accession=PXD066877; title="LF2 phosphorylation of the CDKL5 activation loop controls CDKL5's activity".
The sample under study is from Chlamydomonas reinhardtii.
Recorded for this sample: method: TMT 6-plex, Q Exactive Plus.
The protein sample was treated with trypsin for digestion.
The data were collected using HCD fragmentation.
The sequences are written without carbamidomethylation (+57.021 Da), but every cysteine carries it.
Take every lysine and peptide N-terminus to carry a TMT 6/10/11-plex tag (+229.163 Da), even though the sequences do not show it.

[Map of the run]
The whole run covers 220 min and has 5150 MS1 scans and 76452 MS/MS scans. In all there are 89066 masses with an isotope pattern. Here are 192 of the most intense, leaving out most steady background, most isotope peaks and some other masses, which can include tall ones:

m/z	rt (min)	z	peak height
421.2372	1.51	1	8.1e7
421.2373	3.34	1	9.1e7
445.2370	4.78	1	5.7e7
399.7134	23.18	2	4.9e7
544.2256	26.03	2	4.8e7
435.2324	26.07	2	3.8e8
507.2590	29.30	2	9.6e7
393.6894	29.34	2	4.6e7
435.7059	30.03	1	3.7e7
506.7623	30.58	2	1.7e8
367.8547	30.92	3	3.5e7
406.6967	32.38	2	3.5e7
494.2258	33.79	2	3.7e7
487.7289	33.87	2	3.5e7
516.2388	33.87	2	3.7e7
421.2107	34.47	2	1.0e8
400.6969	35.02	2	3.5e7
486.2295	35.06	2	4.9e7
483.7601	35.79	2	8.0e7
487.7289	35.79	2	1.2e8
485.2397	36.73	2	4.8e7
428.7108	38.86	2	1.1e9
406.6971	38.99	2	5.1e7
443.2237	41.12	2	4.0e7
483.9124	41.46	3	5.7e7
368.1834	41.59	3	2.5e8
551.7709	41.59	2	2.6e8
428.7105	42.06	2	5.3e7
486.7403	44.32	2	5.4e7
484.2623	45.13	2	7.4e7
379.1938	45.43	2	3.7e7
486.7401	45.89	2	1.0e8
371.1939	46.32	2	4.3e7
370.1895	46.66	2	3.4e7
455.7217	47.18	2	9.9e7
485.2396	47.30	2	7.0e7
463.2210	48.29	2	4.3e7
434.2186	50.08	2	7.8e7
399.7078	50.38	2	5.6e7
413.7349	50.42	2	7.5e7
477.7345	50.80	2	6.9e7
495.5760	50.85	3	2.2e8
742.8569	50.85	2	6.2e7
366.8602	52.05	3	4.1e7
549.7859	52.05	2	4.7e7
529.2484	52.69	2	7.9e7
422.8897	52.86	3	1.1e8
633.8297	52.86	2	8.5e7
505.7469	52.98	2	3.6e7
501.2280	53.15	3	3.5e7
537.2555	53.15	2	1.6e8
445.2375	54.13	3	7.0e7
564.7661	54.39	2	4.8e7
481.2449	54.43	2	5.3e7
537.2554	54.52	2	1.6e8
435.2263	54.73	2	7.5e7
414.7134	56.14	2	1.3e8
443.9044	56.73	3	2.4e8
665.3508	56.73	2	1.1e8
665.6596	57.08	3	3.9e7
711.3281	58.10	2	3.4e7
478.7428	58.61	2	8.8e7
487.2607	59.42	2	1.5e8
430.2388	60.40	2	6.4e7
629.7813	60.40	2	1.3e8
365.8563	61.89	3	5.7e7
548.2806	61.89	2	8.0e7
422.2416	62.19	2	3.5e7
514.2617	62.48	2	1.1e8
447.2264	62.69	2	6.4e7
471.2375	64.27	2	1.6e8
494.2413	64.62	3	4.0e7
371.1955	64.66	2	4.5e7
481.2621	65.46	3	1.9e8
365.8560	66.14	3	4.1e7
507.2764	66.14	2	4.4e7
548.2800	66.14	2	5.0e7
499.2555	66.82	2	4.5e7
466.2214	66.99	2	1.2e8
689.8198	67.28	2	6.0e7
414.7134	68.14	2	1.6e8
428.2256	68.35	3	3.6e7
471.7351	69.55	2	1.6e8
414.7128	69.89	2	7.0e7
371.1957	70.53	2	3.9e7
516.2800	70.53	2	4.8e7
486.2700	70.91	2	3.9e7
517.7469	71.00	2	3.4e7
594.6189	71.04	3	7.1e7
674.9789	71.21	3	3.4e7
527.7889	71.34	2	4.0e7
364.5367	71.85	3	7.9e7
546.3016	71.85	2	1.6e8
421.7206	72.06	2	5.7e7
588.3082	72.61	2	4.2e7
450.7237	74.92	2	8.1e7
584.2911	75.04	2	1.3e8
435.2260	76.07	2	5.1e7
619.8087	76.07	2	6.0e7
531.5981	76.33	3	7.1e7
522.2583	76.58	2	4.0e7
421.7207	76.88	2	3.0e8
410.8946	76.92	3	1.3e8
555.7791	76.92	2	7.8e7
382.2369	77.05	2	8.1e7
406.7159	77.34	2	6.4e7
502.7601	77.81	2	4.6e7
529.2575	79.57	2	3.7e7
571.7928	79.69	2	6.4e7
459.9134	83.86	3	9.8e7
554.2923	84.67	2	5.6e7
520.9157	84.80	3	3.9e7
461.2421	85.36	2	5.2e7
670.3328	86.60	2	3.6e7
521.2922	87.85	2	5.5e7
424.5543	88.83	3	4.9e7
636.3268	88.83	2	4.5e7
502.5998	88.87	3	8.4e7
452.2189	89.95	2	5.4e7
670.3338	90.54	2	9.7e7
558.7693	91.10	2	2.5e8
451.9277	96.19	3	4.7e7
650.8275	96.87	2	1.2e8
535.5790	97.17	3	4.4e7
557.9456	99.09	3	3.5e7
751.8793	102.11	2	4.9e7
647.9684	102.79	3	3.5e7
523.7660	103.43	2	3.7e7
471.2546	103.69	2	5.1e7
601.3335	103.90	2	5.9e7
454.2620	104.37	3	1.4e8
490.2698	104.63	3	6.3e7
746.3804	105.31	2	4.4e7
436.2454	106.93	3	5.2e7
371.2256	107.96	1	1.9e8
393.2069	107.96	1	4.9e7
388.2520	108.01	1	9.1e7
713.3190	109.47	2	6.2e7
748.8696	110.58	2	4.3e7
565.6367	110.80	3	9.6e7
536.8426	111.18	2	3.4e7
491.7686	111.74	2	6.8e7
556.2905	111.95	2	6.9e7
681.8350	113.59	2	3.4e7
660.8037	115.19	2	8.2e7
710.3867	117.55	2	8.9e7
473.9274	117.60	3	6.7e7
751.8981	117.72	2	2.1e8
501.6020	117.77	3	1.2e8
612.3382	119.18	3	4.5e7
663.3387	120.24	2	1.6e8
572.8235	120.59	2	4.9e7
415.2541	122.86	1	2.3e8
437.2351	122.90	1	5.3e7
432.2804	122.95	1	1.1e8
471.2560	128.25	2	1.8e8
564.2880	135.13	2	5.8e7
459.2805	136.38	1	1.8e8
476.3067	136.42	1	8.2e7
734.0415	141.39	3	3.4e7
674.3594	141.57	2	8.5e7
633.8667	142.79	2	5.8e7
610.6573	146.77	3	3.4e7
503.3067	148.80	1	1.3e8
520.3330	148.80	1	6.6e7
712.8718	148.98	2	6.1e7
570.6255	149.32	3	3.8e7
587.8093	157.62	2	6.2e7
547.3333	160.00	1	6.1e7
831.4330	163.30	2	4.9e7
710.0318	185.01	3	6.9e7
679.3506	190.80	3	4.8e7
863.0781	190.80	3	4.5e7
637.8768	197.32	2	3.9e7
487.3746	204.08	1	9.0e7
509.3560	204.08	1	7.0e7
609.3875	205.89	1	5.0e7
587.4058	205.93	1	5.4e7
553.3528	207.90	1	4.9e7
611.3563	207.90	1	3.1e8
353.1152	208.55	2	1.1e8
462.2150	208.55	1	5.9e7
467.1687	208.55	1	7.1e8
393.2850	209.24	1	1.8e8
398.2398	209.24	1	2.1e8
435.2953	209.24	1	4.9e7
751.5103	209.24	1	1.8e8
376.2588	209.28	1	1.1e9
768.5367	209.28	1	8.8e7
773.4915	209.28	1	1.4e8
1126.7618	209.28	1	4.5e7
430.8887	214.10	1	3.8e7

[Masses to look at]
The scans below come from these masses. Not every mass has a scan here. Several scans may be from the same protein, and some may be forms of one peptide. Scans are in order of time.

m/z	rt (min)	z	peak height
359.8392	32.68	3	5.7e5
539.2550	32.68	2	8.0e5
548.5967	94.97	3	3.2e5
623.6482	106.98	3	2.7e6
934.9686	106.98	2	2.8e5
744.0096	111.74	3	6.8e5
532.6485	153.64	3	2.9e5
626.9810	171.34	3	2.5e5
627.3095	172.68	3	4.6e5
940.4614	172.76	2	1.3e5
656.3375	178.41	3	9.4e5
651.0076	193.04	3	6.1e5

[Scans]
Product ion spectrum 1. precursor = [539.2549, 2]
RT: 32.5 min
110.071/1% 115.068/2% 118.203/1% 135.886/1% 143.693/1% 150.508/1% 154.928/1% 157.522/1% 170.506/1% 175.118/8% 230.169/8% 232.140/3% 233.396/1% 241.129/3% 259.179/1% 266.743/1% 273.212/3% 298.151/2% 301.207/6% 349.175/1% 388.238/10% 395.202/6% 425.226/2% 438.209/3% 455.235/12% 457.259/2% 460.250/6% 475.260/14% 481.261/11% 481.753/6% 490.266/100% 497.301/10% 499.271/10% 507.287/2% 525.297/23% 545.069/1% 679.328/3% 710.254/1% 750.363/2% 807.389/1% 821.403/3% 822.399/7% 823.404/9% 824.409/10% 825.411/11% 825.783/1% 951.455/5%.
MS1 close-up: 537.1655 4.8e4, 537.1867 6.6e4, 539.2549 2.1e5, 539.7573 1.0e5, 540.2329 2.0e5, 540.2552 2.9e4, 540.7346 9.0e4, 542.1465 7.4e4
Proposed sequence: ASHPGS(ph)GR
Confidence: 0.95
Ions assigned: 175.118 is y1; 232.140 is y2; 301.207 is b1; 388.238 is b2; 525.297 is b3; 455.235 is y5-H3PO4; 679.328 is y7-H3PO4; 507.287 is b3-H2O; 273.212 is a1; 497.301 is a3; 490.266 is precursor-H3PO4++; 110.071 is imm(H); 230.169 is whole tag

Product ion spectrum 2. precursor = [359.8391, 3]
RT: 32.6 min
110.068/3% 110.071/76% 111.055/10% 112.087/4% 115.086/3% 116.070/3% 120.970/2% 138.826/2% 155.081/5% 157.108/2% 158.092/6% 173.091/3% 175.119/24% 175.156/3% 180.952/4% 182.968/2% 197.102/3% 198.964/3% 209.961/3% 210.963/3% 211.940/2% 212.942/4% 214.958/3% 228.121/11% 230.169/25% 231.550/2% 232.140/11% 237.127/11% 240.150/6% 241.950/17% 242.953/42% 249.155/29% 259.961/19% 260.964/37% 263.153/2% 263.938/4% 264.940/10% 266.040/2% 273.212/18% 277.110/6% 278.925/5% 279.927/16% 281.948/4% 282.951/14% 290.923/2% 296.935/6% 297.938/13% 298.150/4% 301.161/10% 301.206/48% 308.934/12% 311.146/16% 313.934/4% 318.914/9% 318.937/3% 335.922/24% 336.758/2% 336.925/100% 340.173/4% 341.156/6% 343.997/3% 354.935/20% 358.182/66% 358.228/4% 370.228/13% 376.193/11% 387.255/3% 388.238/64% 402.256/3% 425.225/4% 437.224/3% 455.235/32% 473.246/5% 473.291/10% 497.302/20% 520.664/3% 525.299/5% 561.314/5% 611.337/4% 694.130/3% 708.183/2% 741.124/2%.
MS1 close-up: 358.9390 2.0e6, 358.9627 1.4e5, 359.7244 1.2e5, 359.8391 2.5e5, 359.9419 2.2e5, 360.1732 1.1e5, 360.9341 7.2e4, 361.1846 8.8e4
The same neutral mass as scan 1, at another charge and at about the same time. The peaks in common include that scan's b1, b2, b3, y1 and y2.
Proposed sequence: ASHPGS(ph)GR
Confidence: 0.99
Ions assigned: 175.119 is y1; 232.140 is y2; 277.110 is y5++; 301.206 is b1; 388.238 is b2; 525.299 is b3; 263.153 is b3++; 157.108 is y1-H2O; 158.092 is y1-NH3; 301.161 is y3-H3PO4; 358.182 is y4-H3PO4; 455.235 is y5-H3PO4; 228.121 is y5-H3PO4++; 370.228 is b2-H2O; 273.212 is a1; 497.302 is a3; 155.081 is internal PG; 110.071 is imm(H); 112.087 is imm(R-NH3); 230.169 is whole tag

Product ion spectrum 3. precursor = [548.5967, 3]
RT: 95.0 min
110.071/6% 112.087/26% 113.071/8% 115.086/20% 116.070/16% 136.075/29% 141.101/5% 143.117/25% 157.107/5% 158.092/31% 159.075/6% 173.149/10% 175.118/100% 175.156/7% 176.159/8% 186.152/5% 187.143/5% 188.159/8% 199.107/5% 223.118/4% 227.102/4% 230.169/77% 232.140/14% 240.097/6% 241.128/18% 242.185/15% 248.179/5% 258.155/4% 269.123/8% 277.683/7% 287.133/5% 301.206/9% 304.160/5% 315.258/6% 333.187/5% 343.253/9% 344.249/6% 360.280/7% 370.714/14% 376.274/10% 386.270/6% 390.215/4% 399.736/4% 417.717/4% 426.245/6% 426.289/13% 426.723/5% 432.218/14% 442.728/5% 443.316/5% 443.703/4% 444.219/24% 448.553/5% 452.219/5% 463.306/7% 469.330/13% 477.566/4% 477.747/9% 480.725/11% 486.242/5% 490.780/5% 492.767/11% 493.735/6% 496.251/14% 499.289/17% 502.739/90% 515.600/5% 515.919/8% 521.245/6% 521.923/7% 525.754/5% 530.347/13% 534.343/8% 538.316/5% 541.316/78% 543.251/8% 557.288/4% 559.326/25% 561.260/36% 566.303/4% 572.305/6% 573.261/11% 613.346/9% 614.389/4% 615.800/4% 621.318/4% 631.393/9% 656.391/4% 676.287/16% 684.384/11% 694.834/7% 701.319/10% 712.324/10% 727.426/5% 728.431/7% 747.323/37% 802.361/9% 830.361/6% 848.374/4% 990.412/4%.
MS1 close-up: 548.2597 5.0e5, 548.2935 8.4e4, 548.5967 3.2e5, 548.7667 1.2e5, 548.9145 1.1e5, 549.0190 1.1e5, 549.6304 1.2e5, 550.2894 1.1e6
Proposed sequence: LT(ph)DTRADEQER selected as M+1
Confidence: 0.90
Ions assigned: 175.118 is y1; 304.160 is y2; 432.218 is y3; 561.260 is y4; 676.287 is y5; 747.323 is y6; 452.219 is y7++; 502.739 is y8++; 343.253 is b1; 157.107 is y1-H2O; 158.092 is y1-NH3; 287.133 is y2-NH3; 543.251 is y4-H2O; 443.703 is y7-NH3++; 493.735 is y8-H2O++; 426.289 is b2-H3PO4; 541.316 is b3-H3PO4; 399.736 is b5-H3PO4++; 492.767 is b7-H3PO4++; 557.288 is b8-H3PO4++; 621.318 is b9-H3PO4++; 315.258 is a1; 515.600 is precursor-H3PO4+++; 444.219 is internal DTRA; 112.087 is imm(R-NH3); 230.169 is whole tag

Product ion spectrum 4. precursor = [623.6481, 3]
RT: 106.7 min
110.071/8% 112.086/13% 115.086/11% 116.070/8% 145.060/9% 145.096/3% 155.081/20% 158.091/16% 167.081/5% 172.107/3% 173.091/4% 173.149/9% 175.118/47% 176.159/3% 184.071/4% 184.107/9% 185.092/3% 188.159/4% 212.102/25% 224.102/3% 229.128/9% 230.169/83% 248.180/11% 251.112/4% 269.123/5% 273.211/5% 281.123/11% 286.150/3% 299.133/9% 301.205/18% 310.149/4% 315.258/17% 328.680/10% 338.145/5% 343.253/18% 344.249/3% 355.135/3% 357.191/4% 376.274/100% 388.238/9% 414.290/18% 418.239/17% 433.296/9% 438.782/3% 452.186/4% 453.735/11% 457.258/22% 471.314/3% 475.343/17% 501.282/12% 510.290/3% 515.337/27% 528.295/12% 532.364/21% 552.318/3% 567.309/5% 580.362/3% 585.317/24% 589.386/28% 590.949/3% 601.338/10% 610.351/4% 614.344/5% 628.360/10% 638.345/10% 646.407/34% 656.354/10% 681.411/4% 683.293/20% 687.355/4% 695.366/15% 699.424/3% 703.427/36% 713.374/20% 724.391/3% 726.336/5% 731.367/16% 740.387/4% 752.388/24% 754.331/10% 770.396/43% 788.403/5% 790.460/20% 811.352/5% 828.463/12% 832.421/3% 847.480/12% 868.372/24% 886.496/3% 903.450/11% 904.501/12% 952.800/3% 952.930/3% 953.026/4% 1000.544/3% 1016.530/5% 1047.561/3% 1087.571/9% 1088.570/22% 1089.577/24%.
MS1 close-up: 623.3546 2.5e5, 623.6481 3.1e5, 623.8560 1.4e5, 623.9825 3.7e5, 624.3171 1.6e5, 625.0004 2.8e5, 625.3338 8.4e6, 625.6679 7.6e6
Proposed sequence: ASS(ph)AGAGGPGGSGGGGVK
Confidence: 0.98
Ions assigned: 376.274 is y1; 475.343 is y2; 532.364 is y3; 589.386 is y4; 646.407 is y5; 703.427 is y6; 790.460 is y7; 847.480 is y8; 904.501 is y9; 501.282 is y10++; 301.205 is b1; 388.238 is b2; 683.293 is b5; 754.331 is b6; 811.352 is b7; 868.372 is b8; 515.337 is y3-NH3; 886.496 is y9-H2O; 457.258 is b3-H3PO4; 528.295 is b4-H3PO4; 585.317 is b5-H3PO4; 656.354 is b6-H3PO4; 713.374 is b7-H3PO4; 770.396 is b8-H3PO4; 273.211 is a1; 726.336 is a6; 145.060 is internal GS; 155.081 is internal GP; 212.102 is internal GGP; 269.123 is internal GGPG; 299.133 is internal PGGS; 230.169 is whole tag
Probably co-isolated: LATPSEATAR (2+, m/z 623.35): 175.118 is y1; 414.290 is b2; 418.239 is y4; 699.424 is b5; 731.367 is y7; 828.463 is b6; 903.450 is y9; 1000.544 is b8

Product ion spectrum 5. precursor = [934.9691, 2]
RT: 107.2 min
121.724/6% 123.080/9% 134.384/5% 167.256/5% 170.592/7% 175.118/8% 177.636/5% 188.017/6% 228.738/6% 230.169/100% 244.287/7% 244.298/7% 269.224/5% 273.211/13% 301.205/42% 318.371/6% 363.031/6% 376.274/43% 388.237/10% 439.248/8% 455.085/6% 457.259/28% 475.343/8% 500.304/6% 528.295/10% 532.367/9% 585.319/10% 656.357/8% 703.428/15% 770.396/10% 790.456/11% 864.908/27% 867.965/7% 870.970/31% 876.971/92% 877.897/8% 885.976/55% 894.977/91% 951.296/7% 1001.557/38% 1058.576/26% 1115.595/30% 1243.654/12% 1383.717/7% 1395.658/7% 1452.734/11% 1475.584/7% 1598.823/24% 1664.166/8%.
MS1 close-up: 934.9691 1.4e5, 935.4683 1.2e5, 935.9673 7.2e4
Same neutral mass as scan 4, in a different charge state. The peaks in common include that scan's b1, b2, y1, y2, y3, y6 and y7.
Proposed sequence: ASS(ph)AGAGGPGGSGGGGVK
Confidence: 0.99
Ions assigned: 376.274 is y1; 475.343 is y2; 532.367 is y3; 703.428 is y6; 790.456 is y7; 1001.557 is y10; 1058.576 is y11; 1115.595 is y12; 1243.654 is y14; 301.205 is b1; 388.237 is b2; 1383.717 is y16-H3PO4; 457.259 is b3-H3PO4; 528.295 is b4-H3PO4; 585.319 is b5-H3PO4; 656.357 is b6-H3PO4; 770.396 is b8-H3PO4; 1395.658 is b17-H3PO4; 273.211 is a1; 885.976 is precursor-H3PO4++; 230.169 is whole tag

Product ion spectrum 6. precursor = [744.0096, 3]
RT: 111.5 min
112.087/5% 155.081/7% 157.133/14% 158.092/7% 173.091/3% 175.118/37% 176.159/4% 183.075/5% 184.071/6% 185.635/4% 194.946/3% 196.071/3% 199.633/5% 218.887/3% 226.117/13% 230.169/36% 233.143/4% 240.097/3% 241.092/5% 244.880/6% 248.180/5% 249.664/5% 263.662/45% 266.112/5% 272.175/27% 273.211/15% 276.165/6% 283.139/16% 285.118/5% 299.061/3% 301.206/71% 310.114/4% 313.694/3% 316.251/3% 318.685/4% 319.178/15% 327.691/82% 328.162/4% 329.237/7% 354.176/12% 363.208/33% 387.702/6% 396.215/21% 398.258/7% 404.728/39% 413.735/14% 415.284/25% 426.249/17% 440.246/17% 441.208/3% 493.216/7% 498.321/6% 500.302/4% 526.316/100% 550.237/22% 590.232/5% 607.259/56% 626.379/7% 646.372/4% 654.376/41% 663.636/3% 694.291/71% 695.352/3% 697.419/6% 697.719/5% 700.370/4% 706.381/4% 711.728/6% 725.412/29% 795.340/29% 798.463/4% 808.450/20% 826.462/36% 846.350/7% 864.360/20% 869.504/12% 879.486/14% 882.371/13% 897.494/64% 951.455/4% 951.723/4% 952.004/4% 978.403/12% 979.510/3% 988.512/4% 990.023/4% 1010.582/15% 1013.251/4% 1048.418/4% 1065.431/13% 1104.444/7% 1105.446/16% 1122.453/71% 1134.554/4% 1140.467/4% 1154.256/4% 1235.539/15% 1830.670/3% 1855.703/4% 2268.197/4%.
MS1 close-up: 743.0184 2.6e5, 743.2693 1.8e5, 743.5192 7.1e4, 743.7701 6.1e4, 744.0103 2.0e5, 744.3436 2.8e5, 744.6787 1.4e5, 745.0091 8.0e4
Proposed sequence: APQQATAIGS(ph)NSTSGGGCTR
Confidence: 0.55
Other contenders: APQQATAIGSNS(ph)TSGGGCTR 0.45
Ions assigned, taking the likeliest candidate: 175.118 is y1; 276.165 is y2; 493.216 is y4; 550.237 is y5; 607.259 is y6; 694.291 is y7; 795.340 is y8; 882.371 is y9; 301.206 is b1; 398.258 is b2; 526.316 is b3; 654.376 is b4; 725.412 is b5; 826.462 is b6; 897.494 is b7; 1010.582 is b8; 158.092 is y1-NH3; 590.232 is y6-NH3; 864.360 is y9-H2O; 978.403 is y10-H2O; 1065.431 is y11-H3PO4; 1122.453 is y12-H3PO4; 1235.539 is y13-H3PO4; 808.450 is b6-H2O; 879.486 is b7-H2O; 273.211 is a1; 498.321 is a3; 626.379 is a4; 697.419 is a5; 798.463 is a6; 869.504 is a7; 155.081 is internal AT-H2O; 173.091 is internal AT; 226.117 is internal PQ; 328.162 is internal QQA; 354.176 is internal PQQ; 112.087 is imm(R-NH3); 230.169 is whole tag

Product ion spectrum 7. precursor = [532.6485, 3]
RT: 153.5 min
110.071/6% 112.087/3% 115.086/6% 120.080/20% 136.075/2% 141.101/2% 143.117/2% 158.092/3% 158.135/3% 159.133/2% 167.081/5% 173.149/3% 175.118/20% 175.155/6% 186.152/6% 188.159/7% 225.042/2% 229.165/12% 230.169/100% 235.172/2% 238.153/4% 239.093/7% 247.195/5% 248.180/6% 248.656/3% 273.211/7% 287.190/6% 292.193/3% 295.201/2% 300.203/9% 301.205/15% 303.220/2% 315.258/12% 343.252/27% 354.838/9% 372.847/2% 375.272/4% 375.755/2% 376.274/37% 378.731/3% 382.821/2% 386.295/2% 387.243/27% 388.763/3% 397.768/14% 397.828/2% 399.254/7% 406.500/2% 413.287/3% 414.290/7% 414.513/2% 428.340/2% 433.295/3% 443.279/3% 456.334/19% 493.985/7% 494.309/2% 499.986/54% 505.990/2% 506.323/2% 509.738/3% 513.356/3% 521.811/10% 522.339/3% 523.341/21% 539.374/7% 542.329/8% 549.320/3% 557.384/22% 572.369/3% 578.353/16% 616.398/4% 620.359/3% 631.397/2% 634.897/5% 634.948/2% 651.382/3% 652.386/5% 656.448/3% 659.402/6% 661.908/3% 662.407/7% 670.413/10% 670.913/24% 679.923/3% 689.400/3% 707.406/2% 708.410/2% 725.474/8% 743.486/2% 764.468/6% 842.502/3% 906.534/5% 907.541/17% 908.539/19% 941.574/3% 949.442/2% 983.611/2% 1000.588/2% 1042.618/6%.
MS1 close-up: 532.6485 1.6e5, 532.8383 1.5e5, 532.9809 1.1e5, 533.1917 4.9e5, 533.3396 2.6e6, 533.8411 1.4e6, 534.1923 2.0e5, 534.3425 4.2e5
Proposed sequence: LLTVS(ph)PSGKR
Confidence: 0.98
Ions assigned: 175.118 is y1; 295.201 is y3++; 387.243 is y5++; 343.252 is b1; 456.334 is b2; 557.384 is b3; 656.448 is b4; 158.092 is y1-NH3; 572.369 is y3-NH3; 659.402 is y4-NH3; 378.731 is y5-NH3++; 842.502 is y6-H3PO4; 941.574 is y7-H3PO4; 1042.618 is y8-H3PO4; 521.811 is y8-H3PO4++; 578.353 is y9-H3PO4++; 539.374 is b3-H2O; 725.474 is b5-H3PO4; 315.258 is a1; 428.340 is a2; 499.986 is precursor-H3PO4+++; 112.087 is imm(R-NH3); 230.169 is whole tag

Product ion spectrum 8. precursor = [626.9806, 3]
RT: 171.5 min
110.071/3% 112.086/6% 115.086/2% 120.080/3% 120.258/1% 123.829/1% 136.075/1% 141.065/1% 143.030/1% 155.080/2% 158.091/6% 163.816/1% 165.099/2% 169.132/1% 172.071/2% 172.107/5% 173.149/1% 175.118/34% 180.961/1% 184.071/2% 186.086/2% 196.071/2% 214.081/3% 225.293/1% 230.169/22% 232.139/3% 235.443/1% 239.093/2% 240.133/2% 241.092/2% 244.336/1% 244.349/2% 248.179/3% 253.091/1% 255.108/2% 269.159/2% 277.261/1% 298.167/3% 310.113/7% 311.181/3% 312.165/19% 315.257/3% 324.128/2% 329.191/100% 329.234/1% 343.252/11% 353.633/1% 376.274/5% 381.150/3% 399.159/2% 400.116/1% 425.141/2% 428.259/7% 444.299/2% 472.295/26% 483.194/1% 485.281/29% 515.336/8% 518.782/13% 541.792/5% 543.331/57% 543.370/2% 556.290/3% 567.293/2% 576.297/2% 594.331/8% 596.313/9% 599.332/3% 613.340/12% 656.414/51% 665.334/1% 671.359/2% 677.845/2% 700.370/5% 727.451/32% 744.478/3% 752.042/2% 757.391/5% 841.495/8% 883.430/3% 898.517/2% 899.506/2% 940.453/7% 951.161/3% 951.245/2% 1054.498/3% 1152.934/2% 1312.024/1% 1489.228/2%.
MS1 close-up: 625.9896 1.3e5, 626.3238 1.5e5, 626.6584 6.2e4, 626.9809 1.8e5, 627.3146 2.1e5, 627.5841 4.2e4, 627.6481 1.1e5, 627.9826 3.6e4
Proposed sequence: LEALANGGS(ph)GSQGVPGR
Confidence: 0.99
Ions assigned: 175.118 is y1; 232.139 is y2; 329.191 is y3; 165.099 is y3++; 428.259 is y4; 485.281 is y5; 613.340 is y6; 700.370 is y7; 757.391 is y8; 343.252 is b1; 472.295 is b2; 543.331 is b3; 656.414 is b4; 727.451 is b5; 841.495 is b6; 898.517 is b7; 158.091 is y1-NH3; 311.181 is y3-H2O; 312.165 is y3-NH3; 596.313 is y6-NH3; 883.430 is y10-H3PO4; 940.453 is y11-H3PO4; 1054.498 is y12-H3PO4; 315.257 is a1; 444.299 is a2; 515.336 is a3; 155.080 is internal PG; 172.071 is internal NG; 186.086 is internal AN; 112.086 is imm(R-NH3); 230.169 is whole tag

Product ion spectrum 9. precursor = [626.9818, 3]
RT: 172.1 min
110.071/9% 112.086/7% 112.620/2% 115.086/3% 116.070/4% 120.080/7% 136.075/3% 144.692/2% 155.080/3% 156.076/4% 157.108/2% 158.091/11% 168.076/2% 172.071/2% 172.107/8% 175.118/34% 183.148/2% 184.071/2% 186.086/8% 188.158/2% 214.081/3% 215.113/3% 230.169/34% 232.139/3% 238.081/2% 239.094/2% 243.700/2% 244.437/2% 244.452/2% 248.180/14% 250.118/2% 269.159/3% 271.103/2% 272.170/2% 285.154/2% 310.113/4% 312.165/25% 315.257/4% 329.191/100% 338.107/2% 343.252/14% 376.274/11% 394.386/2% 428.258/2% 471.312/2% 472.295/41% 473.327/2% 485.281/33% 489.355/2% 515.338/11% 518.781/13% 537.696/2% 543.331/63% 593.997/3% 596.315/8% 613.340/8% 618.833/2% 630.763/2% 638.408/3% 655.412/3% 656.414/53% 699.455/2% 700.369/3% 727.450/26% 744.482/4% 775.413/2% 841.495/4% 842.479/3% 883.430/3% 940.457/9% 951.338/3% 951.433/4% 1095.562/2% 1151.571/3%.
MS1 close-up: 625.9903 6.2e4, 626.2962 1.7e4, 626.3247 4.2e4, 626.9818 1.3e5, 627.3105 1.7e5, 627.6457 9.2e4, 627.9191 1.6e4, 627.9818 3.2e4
Same precursor as scan 8. Recurring here: that scan's b6, y1, y2, y3, y4, y5, y6 and y7.
Proposed sequence: LEALANGGS(ph)GSQGVPGR
Confidence: 0.95
Other contenders: LEALANGGSGS(ph)QGVPGR 0.05
Ions assigned, taking the likeliest candidate: 175.118 is y1; 232.139 is y2; 329.191 is y3; 428.258 is y4; 485.281 is y5; 613.340 is y6; 700.369 is y7; 343.252 is b1; 472.295 is b2; 543.331 is b3; 656.414 is b4; 727.450 is b5; 841.495 is b6; 157.108 is y1-H2O; 158.091 is y1-NH3; 215.113 is y2-NH3; 312.165 is y3-NH3; 596.315 is y6-NH3; 883.430 is y10-H3PO4; 940.457 is y11-H3PO4; 638.408 is b4-H2O; 315.257 is a1; 515.338 is a3; 699.455 is a5; 155.080 is internal PG; 172.071 is internal NG; 186.086 is internal AN; 285.154 is internal QGV; 112.086 is imm(R-NH3); 230.169 is whole tag

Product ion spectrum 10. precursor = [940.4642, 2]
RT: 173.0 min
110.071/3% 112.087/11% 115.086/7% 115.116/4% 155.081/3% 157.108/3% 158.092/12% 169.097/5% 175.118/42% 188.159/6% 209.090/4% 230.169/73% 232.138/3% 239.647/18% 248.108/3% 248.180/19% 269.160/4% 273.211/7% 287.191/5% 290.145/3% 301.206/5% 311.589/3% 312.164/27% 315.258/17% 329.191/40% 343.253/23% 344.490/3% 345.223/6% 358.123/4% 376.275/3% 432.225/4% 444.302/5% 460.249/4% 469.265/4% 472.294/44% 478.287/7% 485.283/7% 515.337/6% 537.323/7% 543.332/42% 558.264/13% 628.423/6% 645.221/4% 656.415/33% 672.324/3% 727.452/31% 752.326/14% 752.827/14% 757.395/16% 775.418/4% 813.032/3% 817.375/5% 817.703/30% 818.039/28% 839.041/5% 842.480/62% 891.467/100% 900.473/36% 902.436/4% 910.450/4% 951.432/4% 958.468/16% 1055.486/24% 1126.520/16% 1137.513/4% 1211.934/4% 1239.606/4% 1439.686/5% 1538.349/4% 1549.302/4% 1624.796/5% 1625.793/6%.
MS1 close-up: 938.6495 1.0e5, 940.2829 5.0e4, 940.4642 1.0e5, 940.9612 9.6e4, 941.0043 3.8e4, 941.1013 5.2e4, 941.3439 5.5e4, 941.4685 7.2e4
Against scan 9, this peptide measures about 0.99 Da heavier. Shared peaks include that scan's b2, b3, b4, b5, y1, y2, y3 and y5. Shifted by that mass: that scan's b6 to 842.480.
Proposed sequence: LEALAN(deam)GGS(ph)GSQGVPGR
Confidence: 0.90
Ions assigned: 175.118 is y1; 232.138 is y2; 329.191 is y3; 485.283 is y5; 757.395 is y8; 343.253 is b1; 472.294 is b2; 543.332 is b3; 656.415 is b4; 727.452 is b5; 842.480 is b6; 157.108 is y1-H2O; 158.092 is y1-NH3; 312.164 is y3-NH3; 1055.486 is y12-H3PO4; 1126.520 is y13-H3PO4; 1239.606 is y14-H3PO4; 1439.686 is y16-H3PO4; 315.258 is a1; 444.302 is a2; 515.337 is a3; 628.423 is a4; 891.467 is precursor-H3PO4++; 155.081 is internal PG; 112.087 is imm(R-NH3); 230.169 is whole tag

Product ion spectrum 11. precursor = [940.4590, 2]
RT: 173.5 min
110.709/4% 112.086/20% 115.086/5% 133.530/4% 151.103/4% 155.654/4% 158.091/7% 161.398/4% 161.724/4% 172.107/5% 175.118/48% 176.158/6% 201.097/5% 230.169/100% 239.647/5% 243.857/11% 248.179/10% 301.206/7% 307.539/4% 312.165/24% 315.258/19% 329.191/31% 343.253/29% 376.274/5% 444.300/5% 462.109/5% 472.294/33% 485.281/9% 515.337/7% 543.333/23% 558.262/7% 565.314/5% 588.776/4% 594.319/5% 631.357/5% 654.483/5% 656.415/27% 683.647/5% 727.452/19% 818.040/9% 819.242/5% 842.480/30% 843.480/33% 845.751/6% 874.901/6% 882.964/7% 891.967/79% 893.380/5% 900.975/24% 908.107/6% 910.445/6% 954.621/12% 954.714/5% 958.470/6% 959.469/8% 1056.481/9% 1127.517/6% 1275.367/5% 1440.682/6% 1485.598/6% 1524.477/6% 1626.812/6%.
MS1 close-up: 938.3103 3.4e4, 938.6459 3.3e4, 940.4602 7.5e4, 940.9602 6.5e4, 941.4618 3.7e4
The same precursor as scan 10. The peaks in common include that scan's b2, b3, b4, b5, b6, y1, y3 and y5.
Proposed sequence: LEALAN(deam)GGS(ph)GSQGVPGR
Confidence: 0.70
Ions assigned: 175.118 is y1; 329.191 is y3; 485.281 is y5; 343.253 is b1; 472.294 is b2; 543.333 is b3; 656.415 is b4; 727.452 is b5; 842.480 is b6; 158.091 is y1-NH3; 312.165 is y3-NH3; 315.258 is a1; 444.300 is a2; 515.337 is a3; 112.086 is imm(R-NH3); 230.169 is whole tag; 843.480 is b6 isotope

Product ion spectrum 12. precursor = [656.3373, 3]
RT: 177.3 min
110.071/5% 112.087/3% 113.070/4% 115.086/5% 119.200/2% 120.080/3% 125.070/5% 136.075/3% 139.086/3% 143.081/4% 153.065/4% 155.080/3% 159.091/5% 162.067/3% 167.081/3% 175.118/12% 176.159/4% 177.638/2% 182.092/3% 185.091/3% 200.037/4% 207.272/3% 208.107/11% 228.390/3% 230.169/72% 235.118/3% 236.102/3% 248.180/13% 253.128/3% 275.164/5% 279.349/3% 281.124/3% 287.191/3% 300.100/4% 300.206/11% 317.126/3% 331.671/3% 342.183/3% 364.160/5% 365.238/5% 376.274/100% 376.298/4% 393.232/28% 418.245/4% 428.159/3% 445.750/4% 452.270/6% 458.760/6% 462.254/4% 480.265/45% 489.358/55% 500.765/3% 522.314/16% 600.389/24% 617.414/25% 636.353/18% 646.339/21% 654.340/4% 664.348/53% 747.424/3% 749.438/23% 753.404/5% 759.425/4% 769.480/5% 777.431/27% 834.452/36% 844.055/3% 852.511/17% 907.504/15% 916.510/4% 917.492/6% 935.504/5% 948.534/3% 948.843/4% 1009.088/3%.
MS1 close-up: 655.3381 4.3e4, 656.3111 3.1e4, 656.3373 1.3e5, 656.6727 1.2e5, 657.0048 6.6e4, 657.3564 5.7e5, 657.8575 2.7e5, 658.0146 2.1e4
Proposed sequence: YSPSLGTTS(ph)M(ox)QLK
Confidence: 0.55
Other contenders: YSPSLGTT(ph)SM(ox)QLK 0.45
Ions assigned, taking the likeliest candidate: 376.274 is y1; 489.358 is y2; 617.414 is y3; 393.232 is b1; 480.265 is b2; 664.348 is b4; 777.431 is b5; 834.452 is b6; 935.504 is b7; 600.389 is y3-NH3; 747.424 is y4-NH3; 462.254 is b2-H2O; 646.339 is b4-H2O; 759.425 is b5-H2O; 917.492 is b7-H2O; 365.238 is a1; 452.270 is a2; 636.353 is a4; 749.438 is a5; 907.504 is a7; 167.081 is internal SP-H2O; 185.091 is internal SP; 136.075 is imm(Y); 230.169 is whole tag

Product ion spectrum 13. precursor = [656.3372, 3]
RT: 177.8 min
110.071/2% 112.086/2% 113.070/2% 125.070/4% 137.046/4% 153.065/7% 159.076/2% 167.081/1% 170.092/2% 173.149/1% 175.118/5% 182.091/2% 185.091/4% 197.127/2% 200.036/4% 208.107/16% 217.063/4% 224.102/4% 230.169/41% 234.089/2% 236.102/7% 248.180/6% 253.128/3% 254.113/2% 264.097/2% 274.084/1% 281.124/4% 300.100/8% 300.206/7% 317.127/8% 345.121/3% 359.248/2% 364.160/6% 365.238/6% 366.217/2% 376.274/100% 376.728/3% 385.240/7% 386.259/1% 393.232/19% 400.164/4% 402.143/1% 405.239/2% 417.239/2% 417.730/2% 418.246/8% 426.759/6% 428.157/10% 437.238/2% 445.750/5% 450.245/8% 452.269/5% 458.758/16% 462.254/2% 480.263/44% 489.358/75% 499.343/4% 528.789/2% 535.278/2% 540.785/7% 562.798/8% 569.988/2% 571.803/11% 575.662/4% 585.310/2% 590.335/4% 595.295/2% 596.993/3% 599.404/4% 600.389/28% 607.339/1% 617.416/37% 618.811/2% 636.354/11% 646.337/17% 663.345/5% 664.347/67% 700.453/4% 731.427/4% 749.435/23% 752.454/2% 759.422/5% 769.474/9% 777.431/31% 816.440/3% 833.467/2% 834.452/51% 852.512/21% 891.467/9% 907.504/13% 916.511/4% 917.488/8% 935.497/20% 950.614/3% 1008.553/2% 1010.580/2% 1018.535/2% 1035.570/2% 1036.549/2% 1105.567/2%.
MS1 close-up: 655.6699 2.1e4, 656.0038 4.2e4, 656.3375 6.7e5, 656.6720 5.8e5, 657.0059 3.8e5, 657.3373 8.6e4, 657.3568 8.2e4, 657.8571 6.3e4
Proposed sequence: YSPSLGTTS(ph)M(ox)QLK
Confidence: 0.98
Ions assigned: 376.274 is y1; 489.358 is y2; 617.416 is y3; 393.232 is b1; 480.263 is b2; 664.347 is b4; 777.431 is b5; 834.452 is b6; 935.497 is b7; 1036.549 is b8; 359.248 is y1-NH3; 599.404 is y3-H2O; 600.389 is y3-NH3; 700.453 is y4-CH4SO; 833.467 is y5-H3PO4; 417.239 is y5-H3PO4++; 1035.570 is y7-H3PO4; 462.254 is b2-H2O; 646.337 is b4-H2O; 759.422 is b5-H2O; 816.440 is b6-H2O; 917.488 is b7-H2O; 1018.535 is b8-H2O; 1105.567 is b9-H3PO4; 365.238 is a1; 452.269 is a2; 636.354 is a4; 749.435 is a5; 907.504 is a7; 1008.553 is a8; 159.076 is internal GT; 167.081 is internal SP-H2O; 185.091 is internal SP; 230.169 is whole tag

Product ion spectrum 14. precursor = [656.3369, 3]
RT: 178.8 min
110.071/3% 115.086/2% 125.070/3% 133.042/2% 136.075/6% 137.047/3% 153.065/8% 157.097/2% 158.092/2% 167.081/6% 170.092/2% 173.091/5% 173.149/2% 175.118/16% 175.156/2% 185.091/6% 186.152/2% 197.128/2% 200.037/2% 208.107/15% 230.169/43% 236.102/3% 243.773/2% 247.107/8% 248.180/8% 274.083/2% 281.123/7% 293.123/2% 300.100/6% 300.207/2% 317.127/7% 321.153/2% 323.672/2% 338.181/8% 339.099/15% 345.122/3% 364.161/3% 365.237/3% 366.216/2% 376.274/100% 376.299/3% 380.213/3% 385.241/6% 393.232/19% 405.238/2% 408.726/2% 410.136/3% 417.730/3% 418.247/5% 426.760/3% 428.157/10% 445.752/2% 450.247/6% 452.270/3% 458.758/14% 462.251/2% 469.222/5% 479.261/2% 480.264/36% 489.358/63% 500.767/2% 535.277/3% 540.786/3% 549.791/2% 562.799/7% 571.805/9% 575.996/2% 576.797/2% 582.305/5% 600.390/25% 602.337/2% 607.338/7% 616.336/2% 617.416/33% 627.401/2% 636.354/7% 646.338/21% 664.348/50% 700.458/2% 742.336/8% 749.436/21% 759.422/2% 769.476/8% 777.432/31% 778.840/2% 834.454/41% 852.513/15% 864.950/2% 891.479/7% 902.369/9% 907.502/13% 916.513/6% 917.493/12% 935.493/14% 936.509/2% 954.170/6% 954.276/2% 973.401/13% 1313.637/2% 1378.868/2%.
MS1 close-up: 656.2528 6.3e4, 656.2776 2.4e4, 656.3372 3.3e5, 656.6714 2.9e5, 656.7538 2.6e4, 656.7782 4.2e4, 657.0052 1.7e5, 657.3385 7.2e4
Same precursor as scan 13. Shared peaks include scan 13's b2, b4, b5, b6, b7, y1, y2 and y3.
Proposed sequence: YSPSLGTTS(ph)M(ox)QLK
Confidence: 0.60
Other contenders: YSPSLGTT(ph)SM(ox)QLK 0.35
Ions assigned, taking the likeliest candidate: 376.274 is y1; 489.358 is y2; 617.416 is y3; 393.232 is b1; 480.264 is b2; 664.348 is b4; 777.432 is b5; 834.454 is b6; 935.493 is b7; 600.390 is y3-NH3; 700.458 is y4-CH4SO; 462.251 is b2-H2O; 646.338 is b4-H2O; 759.422 is b5-H2O; 917.493 is b7-H2O; 365.237 is a1; 452.270 is a2; 636.354 is a4; 749.436 is a5; 907.502 is a7; 157.097 is internal SP-CO; 167.081 is internal SP-H2O; 185.091 is internal SP; 136.075 is imm(Y); 230.169 is whole tag

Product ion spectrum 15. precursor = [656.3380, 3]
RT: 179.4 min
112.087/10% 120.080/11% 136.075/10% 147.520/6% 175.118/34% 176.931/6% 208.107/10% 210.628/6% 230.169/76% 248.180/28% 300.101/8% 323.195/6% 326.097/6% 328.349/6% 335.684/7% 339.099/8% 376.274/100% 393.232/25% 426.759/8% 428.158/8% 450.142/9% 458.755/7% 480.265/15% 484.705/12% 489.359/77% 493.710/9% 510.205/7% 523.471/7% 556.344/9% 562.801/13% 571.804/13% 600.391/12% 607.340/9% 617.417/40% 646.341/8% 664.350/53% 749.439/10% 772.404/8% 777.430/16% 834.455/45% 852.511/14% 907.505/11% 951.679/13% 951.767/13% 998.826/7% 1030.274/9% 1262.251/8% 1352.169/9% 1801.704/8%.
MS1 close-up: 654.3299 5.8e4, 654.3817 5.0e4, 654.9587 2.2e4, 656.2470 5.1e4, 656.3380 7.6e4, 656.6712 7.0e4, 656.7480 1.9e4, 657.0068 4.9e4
Proposed sequence: YSPSLGTT(ph)SM(ox)QLK
Confidence: 0.50
Other contenders: YSPSLGTTS(ph)M(ox)QLK 0.40; YSPSLGT(ph)TSM(ox)QLK 0.10
Ions assigned, taking the likeliest candidate: 376.274 is y1; 489.359 is y2; 617.417 is y3; 393.232 is b1; 480.265 is b2; 664.350 is b4; 777.430 is b5; 834.455 is b6; 600.391 is y3-NH3; 646.341 is b4-H2O; 749.439 is a5; 136.075 is imm(Y); 230.169 is whole tag

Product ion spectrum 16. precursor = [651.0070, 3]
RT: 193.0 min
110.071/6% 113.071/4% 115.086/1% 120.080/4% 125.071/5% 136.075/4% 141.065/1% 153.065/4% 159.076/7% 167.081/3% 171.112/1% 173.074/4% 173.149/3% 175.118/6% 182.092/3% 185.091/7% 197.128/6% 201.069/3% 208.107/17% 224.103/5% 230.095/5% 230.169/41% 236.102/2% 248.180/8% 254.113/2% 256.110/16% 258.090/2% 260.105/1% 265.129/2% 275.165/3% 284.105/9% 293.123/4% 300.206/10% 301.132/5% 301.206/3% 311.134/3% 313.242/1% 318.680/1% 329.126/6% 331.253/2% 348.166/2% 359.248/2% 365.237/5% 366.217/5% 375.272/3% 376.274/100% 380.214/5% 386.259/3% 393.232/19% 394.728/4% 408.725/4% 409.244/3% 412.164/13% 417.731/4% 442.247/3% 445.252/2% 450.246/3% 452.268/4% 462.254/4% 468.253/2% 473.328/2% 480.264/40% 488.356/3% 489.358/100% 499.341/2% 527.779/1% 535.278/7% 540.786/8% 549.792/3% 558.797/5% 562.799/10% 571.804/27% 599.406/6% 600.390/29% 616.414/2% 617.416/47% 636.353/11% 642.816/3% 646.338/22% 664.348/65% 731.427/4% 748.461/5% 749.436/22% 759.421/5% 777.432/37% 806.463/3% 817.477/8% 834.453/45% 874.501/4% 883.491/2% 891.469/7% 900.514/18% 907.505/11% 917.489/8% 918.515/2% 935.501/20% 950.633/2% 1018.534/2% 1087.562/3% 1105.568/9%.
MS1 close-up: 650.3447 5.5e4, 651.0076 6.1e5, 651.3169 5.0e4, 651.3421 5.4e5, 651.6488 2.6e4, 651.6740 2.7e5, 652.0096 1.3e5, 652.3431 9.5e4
Against scan 13, this peptide measures about 15.99 Da lighter. Recurring here: that scan's b2, b4, b5, b6, b7, y1, y2 and y3.
Proposed sequence: YSPSLGTTS(ph)MQLK
Confidence: 0.90
Other contenders: YSPSLGTT(ph)SMQLK 0.05
Ions assigned, taking the likeliest candidate: 376.274 is y1; 489.358 is y2; 617.416 is y3; 748.461 is y4; 393.232 is b1; 480.264 is b2; 664.348 is b4; 777.432 is b5; 834.453 is b6; 935.501 is b7; 359.248 is y1-NH3; 599.406 is y3-H2O; 600.390 is y3-NH3; 731.427 is y4-NH3; 366.217 is y4-NH3++; 817.477 is y5-H3PO4; 409.244 is y5-H3PO4++; 462.254 is b2-H2O; 646.338 is b4-H2O; 759.421 is b5-H2O; 917.489 is b7-H2O; 1018.534 is b8-H2O; 1105.568 is b9-H3PO4; 365.237 is a1; 452.268 is a2; 636.353 is a4; 749.436 is a5; 806.463 is a6; 907.505 is a7; 141.065 is internal GT-H2O; 159.076 is internal GT; 167.081 is internal SP-H2O; 171.112 is internal LG; 185.091 is internal SP; 260.105 is internal MQ; 136.075 is imm(Y); 230.169 is whole tag

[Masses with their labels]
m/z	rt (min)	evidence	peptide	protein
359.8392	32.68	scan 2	ASHPGS(ph)GR	Cyclic nucleotide-binding domain-containing protein (A0A2K3E8I9)
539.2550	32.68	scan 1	ASHPGS(ph)GR	Cyclic nucleotide-binding domain-containing protein (A0A2K3E8I9)
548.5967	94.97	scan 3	LT(ph)DTRADEQER selected as M+1	Elongation factor Tu, chloroplastic (A8JHX9)
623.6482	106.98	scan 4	ASS(ph)AGAGGPGGSGGGGVK	Cyclic nucleotide-binding domain-containing protein (A0A2K3E8I9)
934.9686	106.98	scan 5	ASS(ph)AGAGGPGGSGGGGVK	Cyclic nucleotide-binding domain-containing protein (A0A2K3E8I9)
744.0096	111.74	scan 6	APQQATAIGS(ph)NSTSGGGCTR (site uncertain)	Cyclic nucleotide-binding domain-containing protein (A0A2K3E8I9)
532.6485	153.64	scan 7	LLTVS(ph)PSGKR	Calmodulin (A0A2K3E512)
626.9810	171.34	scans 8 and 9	LEALANGGS(ph)GSQGVPGR	Calmodulin (A0A2K3E512)
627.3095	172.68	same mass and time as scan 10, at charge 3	LEALAN(deam)GGS(ph)GSQGVPGR	Calmodulin (A0A2K3E512)
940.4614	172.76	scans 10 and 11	LEALAN(deam)GGS(ph)GSQGVPGR	Calmodulin (A0A2K3E512)
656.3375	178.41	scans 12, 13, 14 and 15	YSPSLGTTS(ph)M(ox)QLK	Calmodulin (A0A2K3E512)
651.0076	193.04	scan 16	YSPSLGTTS(ph)MQLK (site uncertain)	Calmodulin (A0A2K3E512)

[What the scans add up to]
- Scans 1, 2, 4, 5 and 6: 3 peptides of Cyclic nucleotide-binding domain-containing protein (CHLRE_01g069837v5, A0A2K3E8I9). These scans cover residues 935-954, 1022-1029 and 1104-1121 of its 1581 residues.
- Scans 7, 8, 9, 10, 12, 13, 14, 15 and 16: 3 peptides of Calmodulin (CHLRE_01g003524v5, A0A2K3E512). These scans cover residues 43-52 and 426-455 of its 733 residues. Scan 11 may belong here too.